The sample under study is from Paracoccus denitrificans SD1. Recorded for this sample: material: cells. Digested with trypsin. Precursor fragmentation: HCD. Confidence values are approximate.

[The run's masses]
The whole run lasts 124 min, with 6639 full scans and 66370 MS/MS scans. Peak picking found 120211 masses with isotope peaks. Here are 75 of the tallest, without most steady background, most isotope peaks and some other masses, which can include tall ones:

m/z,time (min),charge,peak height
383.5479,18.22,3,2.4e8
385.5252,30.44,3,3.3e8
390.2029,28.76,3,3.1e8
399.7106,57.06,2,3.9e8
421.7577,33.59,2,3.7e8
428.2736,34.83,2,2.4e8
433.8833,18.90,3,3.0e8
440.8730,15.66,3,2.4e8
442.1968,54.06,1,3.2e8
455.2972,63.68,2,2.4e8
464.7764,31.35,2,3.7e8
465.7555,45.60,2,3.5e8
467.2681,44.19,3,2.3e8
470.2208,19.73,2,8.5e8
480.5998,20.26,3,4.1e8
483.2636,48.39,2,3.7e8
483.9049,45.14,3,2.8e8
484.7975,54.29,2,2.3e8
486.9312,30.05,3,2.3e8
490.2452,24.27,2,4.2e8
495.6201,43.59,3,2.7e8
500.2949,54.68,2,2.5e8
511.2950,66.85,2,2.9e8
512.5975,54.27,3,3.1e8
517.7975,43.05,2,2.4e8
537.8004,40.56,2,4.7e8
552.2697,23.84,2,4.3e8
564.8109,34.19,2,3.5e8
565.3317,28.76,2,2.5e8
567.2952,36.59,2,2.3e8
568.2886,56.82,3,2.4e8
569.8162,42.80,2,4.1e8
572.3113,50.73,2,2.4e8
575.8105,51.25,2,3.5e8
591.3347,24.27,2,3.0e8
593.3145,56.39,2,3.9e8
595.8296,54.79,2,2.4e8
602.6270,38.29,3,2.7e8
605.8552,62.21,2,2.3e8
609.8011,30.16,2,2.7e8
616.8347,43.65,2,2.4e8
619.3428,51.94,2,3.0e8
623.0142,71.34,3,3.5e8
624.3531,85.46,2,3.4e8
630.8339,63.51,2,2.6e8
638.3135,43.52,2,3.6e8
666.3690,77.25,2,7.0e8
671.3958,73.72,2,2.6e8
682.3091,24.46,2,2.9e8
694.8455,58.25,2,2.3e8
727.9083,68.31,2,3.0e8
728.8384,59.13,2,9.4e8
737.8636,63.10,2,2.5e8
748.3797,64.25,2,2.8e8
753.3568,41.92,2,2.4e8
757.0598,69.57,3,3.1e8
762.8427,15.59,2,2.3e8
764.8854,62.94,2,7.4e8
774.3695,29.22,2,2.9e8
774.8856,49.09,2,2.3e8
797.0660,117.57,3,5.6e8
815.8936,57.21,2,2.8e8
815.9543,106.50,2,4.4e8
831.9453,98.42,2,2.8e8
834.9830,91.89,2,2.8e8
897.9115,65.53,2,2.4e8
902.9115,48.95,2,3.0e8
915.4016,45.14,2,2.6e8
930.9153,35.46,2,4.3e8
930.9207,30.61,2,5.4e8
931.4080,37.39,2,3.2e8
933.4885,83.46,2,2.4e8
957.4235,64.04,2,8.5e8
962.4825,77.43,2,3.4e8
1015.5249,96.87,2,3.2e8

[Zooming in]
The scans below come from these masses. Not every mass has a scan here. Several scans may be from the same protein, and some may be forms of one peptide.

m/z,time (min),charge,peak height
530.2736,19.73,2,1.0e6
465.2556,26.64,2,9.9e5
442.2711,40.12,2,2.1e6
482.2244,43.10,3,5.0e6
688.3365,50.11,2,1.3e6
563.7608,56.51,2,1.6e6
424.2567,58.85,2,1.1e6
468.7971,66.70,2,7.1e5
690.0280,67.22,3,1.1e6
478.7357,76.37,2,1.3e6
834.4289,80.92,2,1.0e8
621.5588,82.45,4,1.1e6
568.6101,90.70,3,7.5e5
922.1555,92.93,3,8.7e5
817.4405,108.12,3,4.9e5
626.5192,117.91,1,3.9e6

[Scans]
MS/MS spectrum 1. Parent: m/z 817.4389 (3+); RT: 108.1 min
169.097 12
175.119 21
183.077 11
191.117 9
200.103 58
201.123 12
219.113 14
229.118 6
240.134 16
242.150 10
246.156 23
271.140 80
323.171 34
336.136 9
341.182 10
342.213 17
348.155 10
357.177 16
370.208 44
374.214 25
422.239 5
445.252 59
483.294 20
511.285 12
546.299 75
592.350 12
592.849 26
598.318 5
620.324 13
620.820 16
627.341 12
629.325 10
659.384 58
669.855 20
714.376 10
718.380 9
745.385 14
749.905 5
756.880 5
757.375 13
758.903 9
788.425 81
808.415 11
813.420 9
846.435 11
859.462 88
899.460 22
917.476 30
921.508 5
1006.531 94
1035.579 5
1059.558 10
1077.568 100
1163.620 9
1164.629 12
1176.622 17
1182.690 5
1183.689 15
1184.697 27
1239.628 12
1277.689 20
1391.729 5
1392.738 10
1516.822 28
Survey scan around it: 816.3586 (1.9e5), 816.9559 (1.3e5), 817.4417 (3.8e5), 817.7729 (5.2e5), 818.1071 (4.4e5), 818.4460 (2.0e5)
Candidate sequences: no peptide assigned

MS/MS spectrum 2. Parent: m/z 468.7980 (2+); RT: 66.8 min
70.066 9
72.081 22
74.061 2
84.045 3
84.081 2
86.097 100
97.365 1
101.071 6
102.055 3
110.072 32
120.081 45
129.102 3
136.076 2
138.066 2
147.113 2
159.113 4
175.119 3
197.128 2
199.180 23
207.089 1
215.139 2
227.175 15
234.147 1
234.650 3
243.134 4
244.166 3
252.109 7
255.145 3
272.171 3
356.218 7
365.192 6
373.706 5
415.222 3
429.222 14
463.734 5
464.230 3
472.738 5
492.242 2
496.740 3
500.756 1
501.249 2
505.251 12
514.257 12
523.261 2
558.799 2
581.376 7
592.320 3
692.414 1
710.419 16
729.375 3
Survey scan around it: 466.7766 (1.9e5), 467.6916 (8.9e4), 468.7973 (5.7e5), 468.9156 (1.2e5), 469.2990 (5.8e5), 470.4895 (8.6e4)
Candidate sequences:
- LLELPVPR | 0.99
Source protein: Glutamyl-tRNA synthetase, class Ic (Pden_4079, A1B9F1)
Peaks accounted for: 86.10 -> imm(L/I), 199.18 -> a2, 72.08 -> imm(V), 710.42 -> y6, 227.18 -> b2, 70.07 -> imm(P), 581.38 -> y5, 356.22 -> b3, 243.13 -> internal LE, 175.12 -> y1, 272.17 -> y2, 102.06 -> imm(E), 84.05 -> imm(E-H2O), 255.15 -> y2-NH3, 234.65 -> y4(2+), 215.14 -> internal LE-CO, 197.13 -> internal PV, 692.41 -> y6-H2O

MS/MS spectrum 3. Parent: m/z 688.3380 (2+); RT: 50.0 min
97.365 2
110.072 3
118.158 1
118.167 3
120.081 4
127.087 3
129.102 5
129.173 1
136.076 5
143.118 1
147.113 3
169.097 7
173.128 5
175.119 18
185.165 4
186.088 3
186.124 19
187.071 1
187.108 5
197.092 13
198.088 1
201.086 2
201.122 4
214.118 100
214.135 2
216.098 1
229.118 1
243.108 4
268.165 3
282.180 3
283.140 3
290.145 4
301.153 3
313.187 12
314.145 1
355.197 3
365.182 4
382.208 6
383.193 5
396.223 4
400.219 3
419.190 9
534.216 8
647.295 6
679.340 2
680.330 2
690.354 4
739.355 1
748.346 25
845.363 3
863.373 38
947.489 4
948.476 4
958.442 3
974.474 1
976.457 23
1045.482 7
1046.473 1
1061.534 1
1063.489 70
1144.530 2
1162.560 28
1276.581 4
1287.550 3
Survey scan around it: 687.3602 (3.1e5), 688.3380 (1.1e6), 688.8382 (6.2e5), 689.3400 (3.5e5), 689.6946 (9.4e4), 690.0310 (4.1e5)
Candidate sequences:
- VNVSLDTLDEDR | 0.99
Source protein: GTP 3',8-cyclase (moaA, A1B4A2)
Peaks accounted for: 214.12 -> b2, 1063.49 -> y9, 863.37 -> y7, 1162.56 -> y10, 748.35 -> y6, 976.46 -> y8, 186.12 -> a2, 175.12 -> y1, 197.09 -> b2-NH3, 313.19 -> b3, 419.19 -> y3, 534.22 -> y4, 169.10 -> internal VS-H2O, 1045.48 -> y9-H2O, 647.30 -> y5, 382.21 -> b4-H2O, 187.11 -> internal VS, 383.19 -> b4-NH3, 173.13 -> internal SL-CO, 290.15 -> y2, 201.12 -> internal SL, 845.36 -> y7-H2O, 283.14 -> internal NVS-H2O, 958.44 -> y8-H2O, 301.15 -> internal NVS, 400.22 -> b4, 1046.47 -> y9-NH3, 229.12 -> internal LD

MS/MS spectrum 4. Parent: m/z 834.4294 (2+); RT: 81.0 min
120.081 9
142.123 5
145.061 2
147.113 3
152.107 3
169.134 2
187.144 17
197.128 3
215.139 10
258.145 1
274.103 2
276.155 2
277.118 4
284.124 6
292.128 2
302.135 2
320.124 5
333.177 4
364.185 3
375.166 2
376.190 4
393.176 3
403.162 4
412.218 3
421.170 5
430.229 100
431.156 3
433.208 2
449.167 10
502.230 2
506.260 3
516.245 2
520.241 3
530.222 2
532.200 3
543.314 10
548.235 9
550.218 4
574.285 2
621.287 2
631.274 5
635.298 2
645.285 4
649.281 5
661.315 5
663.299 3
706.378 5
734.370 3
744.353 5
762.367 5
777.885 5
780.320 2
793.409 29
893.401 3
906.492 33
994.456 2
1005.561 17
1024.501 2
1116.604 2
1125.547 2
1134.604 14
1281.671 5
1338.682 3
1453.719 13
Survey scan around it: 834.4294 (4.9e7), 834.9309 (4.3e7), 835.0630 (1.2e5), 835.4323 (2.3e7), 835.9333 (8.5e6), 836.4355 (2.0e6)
Candidate sequences: no peptide assigned

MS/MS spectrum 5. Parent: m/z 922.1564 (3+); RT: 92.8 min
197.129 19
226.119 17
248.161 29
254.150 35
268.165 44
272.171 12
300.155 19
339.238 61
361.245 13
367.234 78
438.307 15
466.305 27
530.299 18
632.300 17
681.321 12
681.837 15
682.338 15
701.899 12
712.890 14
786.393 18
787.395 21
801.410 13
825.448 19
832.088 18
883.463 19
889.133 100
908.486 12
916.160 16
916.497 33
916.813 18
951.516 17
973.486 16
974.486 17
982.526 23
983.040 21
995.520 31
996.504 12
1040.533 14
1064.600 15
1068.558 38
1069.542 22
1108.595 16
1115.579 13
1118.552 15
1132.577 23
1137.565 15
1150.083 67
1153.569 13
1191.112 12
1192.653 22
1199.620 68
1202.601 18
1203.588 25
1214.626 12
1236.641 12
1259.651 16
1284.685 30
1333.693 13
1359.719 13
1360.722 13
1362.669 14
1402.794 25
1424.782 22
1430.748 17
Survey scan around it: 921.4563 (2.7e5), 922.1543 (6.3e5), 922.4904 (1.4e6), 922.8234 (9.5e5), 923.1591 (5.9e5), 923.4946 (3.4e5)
Candidate sequences: no confident match

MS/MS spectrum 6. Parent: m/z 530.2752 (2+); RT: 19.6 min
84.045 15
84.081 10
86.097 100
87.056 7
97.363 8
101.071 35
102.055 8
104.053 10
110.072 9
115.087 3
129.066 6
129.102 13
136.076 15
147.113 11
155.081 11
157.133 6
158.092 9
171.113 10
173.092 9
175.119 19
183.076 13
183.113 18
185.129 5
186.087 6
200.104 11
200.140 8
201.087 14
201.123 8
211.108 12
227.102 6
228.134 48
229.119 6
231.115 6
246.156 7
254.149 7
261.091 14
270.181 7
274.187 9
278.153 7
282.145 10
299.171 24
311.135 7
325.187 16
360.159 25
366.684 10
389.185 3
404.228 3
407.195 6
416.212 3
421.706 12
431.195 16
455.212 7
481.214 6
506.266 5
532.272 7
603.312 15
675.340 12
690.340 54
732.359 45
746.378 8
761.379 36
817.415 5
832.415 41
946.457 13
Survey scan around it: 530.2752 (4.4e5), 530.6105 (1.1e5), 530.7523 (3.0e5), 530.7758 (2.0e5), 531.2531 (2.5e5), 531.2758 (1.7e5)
Candidate sequences:
- LNAASAEEVR | 0.99
Source protein: Transcriptional regulator, MarR family (Pden_4525, A1BAP5)
Peaks accounted for: 86.10 -> imm(L/I), 690.34 -> y6, 228.13 -> b2, 832.42 -> y8, 761.38 -> y7, 299.17 -> b3, 175.12 -> y1, 603.31 -> y5, 84.05 -> imm(E-H2O), 201.09 -> internal AE, 183.08 -> internal AE-H2O, 946.46 -> y9, 211.11 -> b2-NH3, 282.15 -> b3-NH3, 274.19 -> y2, 173.09 -> internal AE-CO, 158.09 -> y1-NH3, 200.14 -> a2, 201.12 -> internal EV-CO, 102.06 -> imm(E), 532.27 -> y4, 87.06 -> imm(N), 186.09 -> internal NA, 229.12 -> internal EV

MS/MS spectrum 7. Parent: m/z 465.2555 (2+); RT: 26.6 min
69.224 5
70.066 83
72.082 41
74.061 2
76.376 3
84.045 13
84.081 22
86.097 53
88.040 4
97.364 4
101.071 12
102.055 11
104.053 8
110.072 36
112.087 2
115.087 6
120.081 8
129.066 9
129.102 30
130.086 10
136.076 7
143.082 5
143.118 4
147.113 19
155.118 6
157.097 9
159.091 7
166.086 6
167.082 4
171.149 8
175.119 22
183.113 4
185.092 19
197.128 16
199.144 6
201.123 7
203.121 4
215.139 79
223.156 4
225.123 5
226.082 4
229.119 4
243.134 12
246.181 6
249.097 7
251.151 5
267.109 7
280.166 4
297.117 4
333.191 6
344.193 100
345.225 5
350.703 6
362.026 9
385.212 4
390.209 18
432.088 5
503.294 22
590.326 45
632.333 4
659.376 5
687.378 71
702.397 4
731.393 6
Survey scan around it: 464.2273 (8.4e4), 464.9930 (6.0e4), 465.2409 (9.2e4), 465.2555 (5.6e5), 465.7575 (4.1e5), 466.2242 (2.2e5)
Candidate sequences:
- EIPSISQR | 0.99
Source protein: Transcriptional regulator, HxlR family (Pden_4164, A1B9N4)
Peaks accounted for: 344.19 -> y6(2+), 70.07 -> imm(P), 215.14 -> a2, 687.38 -> y6, 86.10 -> imm(L/I), 590.33 -> y5, 503.29 -> y4, 175.12 -> y1, 185.09 -> internal PS, 390.21 -> y3, 84.05 -> imm(E-H2O), 101.07 -> imm(Q), 243.13 -> b2, 102.06 -> a1, 157.10 -> internal PS-CO, 201.12 -> internal SI, 225.12 -> b2-H2O, 183.11 -> internal SI-H2O, 167.08 -> internal PS-H2O, 112.09 -> imm(R-NH3)

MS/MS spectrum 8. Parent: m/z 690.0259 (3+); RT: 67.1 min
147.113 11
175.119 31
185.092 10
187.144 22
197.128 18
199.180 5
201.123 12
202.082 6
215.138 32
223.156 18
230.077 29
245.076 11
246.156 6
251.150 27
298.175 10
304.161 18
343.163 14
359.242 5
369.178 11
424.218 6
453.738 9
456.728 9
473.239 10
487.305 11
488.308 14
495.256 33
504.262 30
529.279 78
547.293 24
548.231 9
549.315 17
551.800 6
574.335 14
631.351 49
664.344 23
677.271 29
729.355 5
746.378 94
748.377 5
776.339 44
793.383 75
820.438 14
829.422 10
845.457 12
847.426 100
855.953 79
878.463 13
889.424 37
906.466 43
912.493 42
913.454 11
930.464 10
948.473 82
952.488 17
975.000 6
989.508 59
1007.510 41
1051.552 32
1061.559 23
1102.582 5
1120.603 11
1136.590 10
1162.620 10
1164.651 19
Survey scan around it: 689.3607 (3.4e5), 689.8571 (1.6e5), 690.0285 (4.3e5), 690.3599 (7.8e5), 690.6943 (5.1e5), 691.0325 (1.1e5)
Candidate sequences:
- HLGAGLDELTLTTN(deam)GSQLAR | 0.99
Source protein: GTP 3',8-cyclase (moaA, A1B4A2)
Peaks accounted for: 847.43 -> y8, 746.38 -> y7, 948.47 -> y9, 793.38 -> b8, 989.51 -> b10-H2O, 631.35 -> y6, 906.47 -> b9, 1007.51 -> b10, 495.26 -> b10-H2O(2+), 215.14 -> internal LT, 175.12 -> y1, 504.26 -> b10(2+), 251.15 -> b2, 1061.56 -> y10, 664.34 -> b7, 187.14 -> internal LT-CO, 197.13 -> internal LT-H2O, 223.16 -> a2, 549.32 -> b6, 574.34 -> y5, 1120.60 -> b11, 245.08 -> internal DE, 487.31 -> y4, 829.42 -> y8-H2O, 1162.62 -> y11, 930.46 -> y9-H2O, 453.74 -> b9(2+), 551.80 -> b11-H2O(2+), 246.16 -> y2, 424.22 -> y8(2+), 1102.58 -> b11-H2O, 729.36 -> y7-NH3, 359.24 -> y3

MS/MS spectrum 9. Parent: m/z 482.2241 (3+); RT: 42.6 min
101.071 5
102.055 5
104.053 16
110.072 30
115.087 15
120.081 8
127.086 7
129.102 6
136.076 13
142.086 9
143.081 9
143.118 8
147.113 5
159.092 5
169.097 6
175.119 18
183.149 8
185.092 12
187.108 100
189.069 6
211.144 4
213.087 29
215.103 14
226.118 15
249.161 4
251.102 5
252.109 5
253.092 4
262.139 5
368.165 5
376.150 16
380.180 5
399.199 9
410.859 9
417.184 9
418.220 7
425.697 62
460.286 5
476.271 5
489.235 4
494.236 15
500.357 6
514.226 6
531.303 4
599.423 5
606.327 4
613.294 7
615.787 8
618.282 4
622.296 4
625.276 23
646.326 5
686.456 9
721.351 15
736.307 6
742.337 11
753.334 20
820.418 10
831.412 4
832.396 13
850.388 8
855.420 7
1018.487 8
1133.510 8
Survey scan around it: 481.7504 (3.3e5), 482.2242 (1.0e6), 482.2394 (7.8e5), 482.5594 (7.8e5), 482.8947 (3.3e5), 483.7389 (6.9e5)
Candidate sequences: not identified

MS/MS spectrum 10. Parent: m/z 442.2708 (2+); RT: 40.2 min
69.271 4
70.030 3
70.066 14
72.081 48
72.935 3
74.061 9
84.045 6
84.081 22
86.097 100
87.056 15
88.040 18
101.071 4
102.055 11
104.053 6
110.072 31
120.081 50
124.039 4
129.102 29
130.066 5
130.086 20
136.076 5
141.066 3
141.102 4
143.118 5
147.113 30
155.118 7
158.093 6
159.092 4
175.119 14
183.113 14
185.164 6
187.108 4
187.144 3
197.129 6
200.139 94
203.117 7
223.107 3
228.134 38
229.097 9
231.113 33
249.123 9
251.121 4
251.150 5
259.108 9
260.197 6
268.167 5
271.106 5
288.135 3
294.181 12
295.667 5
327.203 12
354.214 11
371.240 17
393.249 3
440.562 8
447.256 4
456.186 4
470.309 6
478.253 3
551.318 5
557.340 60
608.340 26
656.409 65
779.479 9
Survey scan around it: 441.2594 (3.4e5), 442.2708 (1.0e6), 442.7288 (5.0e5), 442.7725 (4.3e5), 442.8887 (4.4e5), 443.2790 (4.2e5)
Candidate sequences:
- NLVSVPVR | 0.99
Source protein: ATP synthase epsilon chain (atpC, A1B8P1)
Peaks accounted for: 86.10 -> imm(L/I), 200.14 -> a2, 656.41 -> y6, 557.34 -> y5, 72.08 -> imm(V), 228.13 -> b2, 371.24 -> y3, 87.06 -> a1, 70.07 -> imm(P), 175.12 -> y1, 327.20 -> b3, 354.21 -> y3-NH3, 158.09 -> y1-NH3, 197.13 -> internal VP, 470.31 -> y4, 187.11 -> internal VS

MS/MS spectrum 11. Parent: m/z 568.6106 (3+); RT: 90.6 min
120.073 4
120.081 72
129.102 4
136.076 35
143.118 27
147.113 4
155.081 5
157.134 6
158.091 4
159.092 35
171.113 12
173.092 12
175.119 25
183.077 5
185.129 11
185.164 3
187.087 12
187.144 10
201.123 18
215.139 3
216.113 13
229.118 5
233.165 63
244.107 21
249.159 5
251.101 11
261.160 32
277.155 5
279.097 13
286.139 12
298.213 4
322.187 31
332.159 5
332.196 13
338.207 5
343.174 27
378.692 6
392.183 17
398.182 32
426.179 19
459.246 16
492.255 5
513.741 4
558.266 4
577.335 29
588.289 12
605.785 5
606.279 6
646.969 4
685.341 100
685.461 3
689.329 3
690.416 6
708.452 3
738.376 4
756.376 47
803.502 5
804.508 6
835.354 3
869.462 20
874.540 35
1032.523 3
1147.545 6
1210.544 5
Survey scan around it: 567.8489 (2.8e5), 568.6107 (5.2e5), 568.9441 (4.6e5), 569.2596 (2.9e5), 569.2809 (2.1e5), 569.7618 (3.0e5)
Candidate sequences:
- EAGWLDYLAPEFHR | 0.98
Source protein: Propionate 3-nitronate monooxygenase (Pden_3785, A1B8K7)
Peaks accounted for: 685.34 -> y5, 120.08 -> imm(F), 756.38 -> y6, 136.08 -> imm(Y), 159.09 -> imm(W), 343.17 -> y5(2+), 175.12 -> y1, 244.11 -> internal GW, 869.46 -> y7, 426.18 -> b4-H2O, 201.12 -> internal LD-CO, 392.18 -> internal LDY, 459.25 -> y3, 216.11 -> internal GW-CO, 279.10 -> internal DY, 173.09 -> a2, 588.29 -> y4, 251.10 -> internal DY-CO, 185.13 -> internal LA, 378.69 -> y6(2+), 157.13 -> internal LA-CO, 1147.55 -> y9, 183.08 -> b2-H2O, 249.16 -> internal YL-CO, 277.16 -> internal YL, 229.12 -> internal LD, 158.09 -> y1-NH3, 835.35 -> b7, 1032.52 -> y8

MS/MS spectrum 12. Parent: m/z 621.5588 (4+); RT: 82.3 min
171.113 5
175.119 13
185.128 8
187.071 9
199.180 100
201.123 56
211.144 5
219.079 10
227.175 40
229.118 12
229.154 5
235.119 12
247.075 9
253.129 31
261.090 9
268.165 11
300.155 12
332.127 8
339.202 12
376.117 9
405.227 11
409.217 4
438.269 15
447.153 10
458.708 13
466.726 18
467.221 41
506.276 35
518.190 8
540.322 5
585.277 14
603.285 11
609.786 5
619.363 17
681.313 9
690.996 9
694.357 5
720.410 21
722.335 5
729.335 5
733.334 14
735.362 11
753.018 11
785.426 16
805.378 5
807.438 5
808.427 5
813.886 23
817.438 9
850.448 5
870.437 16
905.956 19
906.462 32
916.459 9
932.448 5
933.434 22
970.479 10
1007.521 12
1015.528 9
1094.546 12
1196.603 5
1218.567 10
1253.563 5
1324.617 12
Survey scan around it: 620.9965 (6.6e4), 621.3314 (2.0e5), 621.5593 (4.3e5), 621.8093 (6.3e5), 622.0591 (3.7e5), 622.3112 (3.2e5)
Candidate sequences:
- LLADMEALGTHIGLDPNHANFPH | 0.99
Source protein: ATP synthase epsilon chain (atpC, A1B8P1)
Peaks accounted for: 199.18 -> a2, 201.12 -> internal LD-CO, 467.22 -> y8(2+), 227.18 -> b2, 906.46 -> y17(2+) 13C, 253.13 -> y2, 813.89 -> y15(2+), 933.43 -> y8, 905.96 -> y17(2+), 870.44 -> y16(2+), 585.28 -> y5, 458.71 -> y8-NH3(2+), 235.12 -> y2-H2O, 300.16 -> internal LAD, 229.12 -> internal LD, 753.02 -> y21(3+), 1218.57 -> y11, 219.08 -> internal DM-CO, 447.15 -> internal ADME, 970.48 -> y18(2+), 1015.53 -> b10, 691.00 -> y19(3+), 247.08 -> internal DM, 681.31 -> internal PNHANF, 261.09 -> internal ME, 187.07 -> internal AD, 376.12 -> internal DME, 185.13 -> internal LA, 332.13 -> internal MEA, 171.11 -> internal LG, 722.34 -> y6, 805.38 -> y15-NH3(2+), 609.79 -> y11(2+), 729.34 -> y20(3+), 409.22 -> internal LGTH

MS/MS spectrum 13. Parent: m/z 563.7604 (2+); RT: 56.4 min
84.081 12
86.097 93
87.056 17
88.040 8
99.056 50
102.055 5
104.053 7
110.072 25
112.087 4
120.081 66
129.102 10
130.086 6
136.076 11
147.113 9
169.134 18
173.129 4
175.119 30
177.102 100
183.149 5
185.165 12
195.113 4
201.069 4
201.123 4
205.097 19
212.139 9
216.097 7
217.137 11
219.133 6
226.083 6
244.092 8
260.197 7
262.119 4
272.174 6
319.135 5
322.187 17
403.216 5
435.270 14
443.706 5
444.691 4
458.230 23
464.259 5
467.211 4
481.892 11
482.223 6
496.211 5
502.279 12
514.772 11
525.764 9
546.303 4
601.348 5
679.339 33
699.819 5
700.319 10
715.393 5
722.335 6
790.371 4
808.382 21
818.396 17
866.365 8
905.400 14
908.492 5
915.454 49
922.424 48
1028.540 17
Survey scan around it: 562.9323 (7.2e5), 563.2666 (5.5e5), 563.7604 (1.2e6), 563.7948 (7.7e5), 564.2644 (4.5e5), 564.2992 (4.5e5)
Candidate sequences:
- GFNEDELFR | 0.99
Source protein: GTP 3',8-cyclase (moaA, A1B4A2)
Peaks accounted for: 177.10 -> a2, 86.10 -> imm(L/I), 120.08 -> imm(F), 922.42 -> y7, 679.34 -> y5, 175.12 -> y1, 808.38 -> y6, 205.10 -> b2, 87.06 -> imm(N), 322.19 -> y2, 905.40 -> y7-NH3, 435.27 -> y3, 88.04 -> imm(D), 244.09 -> internal NE, 216.10 -> internal NE-CO, 226.08 -> internal NE-H2O, 102.06 -> imm(E), 790.37 -> y6-H2O, 546.30 -> y4-H2O, 262.12 -> internal FN, 112.09 -> imm(R-NH3)

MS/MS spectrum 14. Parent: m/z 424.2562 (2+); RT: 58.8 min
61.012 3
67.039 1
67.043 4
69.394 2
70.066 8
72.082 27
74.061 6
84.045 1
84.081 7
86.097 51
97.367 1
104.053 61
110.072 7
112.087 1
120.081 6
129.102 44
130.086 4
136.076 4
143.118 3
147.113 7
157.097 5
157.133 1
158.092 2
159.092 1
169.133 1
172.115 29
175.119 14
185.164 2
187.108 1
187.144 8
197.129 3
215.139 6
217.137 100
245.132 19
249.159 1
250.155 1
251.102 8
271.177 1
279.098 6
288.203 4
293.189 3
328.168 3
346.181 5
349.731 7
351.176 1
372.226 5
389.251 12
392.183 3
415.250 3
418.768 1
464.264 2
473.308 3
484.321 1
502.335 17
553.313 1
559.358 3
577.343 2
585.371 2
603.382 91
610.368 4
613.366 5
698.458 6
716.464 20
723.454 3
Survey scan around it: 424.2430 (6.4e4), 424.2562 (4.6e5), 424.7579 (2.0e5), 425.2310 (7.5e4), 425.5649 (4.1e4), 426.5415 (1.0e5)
Candidate sequences:
- MLTLTLR | 0.99
Source protein: Transcriptional regulator, HxlR family (Pden_4164, A1B9N4)
Peaks accounted for: 217.14 -> a2, 603.38 -> y5, 104.05 -> imm(M), 86.10 -> imm(L/I), 716.46 -> y6, 245.13 -> b2, 502.34 -> y4, 175.12 -> y1, 389.25 -> y3, 187.14 -> internal LT-CO, 349.73 -> y6-H2O(2+), 215.14 -> internal LT, 74.06 -> imm(T), 698.46 -> y6-H2O, 372.23 -> y3-NH3, 346.18 -> b3, 288.20 -> y2, 415.25 -> parent-H2O(2+), 197.13 -> internal LT-H2O, 293.19 -> y5-H2O(2+), 328.17 -> b3-H2O, 585.37 -> y5-H2O, 158.09 -> y1-NH3, 112.09 -> imm(R-NH3), 271.18 -> y2-NH3, 484.32 -> y4-H2O

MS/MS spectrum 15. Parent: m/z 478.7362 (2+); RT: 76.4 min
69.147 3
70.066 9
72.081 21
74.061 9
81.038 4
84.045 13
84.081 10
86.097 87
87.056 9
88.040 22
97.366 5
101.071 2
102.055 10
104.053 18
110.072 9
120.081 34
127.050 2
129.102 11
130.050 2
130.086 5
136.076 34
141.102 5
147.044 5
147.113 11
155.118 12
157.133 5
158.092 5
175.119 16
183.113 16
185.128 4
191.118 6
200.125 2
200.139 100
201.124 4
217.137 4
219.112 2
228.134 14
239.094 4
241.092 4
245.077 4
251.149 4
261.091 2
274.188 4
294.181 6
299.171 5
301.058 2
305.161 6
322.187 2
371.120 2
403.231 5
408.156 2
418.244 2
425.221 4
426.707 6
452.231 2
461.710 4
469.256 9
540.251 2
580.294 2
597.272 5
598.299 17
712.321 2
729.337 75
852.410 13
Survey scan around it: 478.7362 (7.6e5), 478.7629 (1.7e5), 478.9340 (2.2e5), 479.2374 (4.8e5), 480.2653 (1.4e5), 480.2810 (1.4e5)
Candidate sequences:
- NIMEFFR | 0.99
Source protein: GTP 3',8-cyclase (moaA, A1B4A2)
Peaks accounted for: 200.14 -> a2, 86.10 -> imm(L/I), 729.34 -> y5, 120.08 -> imm(F), 104.05 -> imm(M), 598.30 -> y4, 175.12 -> y1, 228.13 -> b2, 84.05 -> imm(E-H2O), 102.06 -> imm(E), 469.26 -> y3, 87.06 -> a1, 305.16 -> y2-NH3, 158.09 -> y1-NH3, 261.09 -> internal ME, 322.19 -> y2, 452.23 -> y3-NH3, 408.16 -> internal MEF

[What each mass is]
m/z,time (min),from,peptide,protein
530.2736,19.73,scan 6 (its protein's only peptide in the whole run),LNAASAEEVR,"Transcriptional regulator, MarR family (A1BAP5) (rests on one peptide)"
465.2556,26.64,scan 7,EIPSISQR,"Transcriptional regulator, HxlR family (A1B9N4)"
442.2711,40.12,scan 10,NLVSVPVR,atpC
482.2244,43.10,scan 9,no label,-
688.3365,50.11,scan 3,VNVSLDTLDEDR,moaA
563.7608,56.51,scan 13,GFNEDELFR,moaA
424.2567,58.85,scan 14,MLTLTLR,"Transcriptional regulator, HxlR family (A1B9N4)"
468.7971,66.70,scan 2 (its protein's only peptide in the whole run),LLELPVPR,"Glutamyl-tRNA synthetase, class Ic (A1B9F1) (rests on one peptide)"
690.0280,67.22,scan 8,HLGAGLDELTLTTN(deam)GSQLAR,moaA
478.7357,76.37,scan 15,NIMEFFR,moaA
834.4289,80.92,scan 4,no label,-
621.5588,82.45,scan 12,LLADMEALGTHIGLDPNHANFPH,atpC
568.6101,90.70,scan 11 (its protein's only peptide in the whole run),EAGWLDYLAPEFHR,Propionate 3-nitronate monooxygenase (A1B8K7) (rests on one peptide)
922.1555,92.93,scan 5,no label,-
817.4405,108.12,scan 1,no label,-
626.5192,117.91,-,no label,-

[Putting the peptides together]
- Scans 3, 8, 13 and 15: 4 peptides of GTP 3',8-cyclase (moaA, A1B4A2). These scans cover residues 88-94, 99-118, 131-142 and 178-186 of its 344 residues.
- Scans 7 and 14: 2 peptides of Transcriptional regulator, HxlR family (Pden_4164, A1B9N4). These scans cover residues 44-58 of its 122 residues.
- Scans 10 and 12: 2 peptides of ATP synthase epsilon chain (atpC, A1B8P1). These scans cover residues 15-22 and 126-148 of its 148 residues.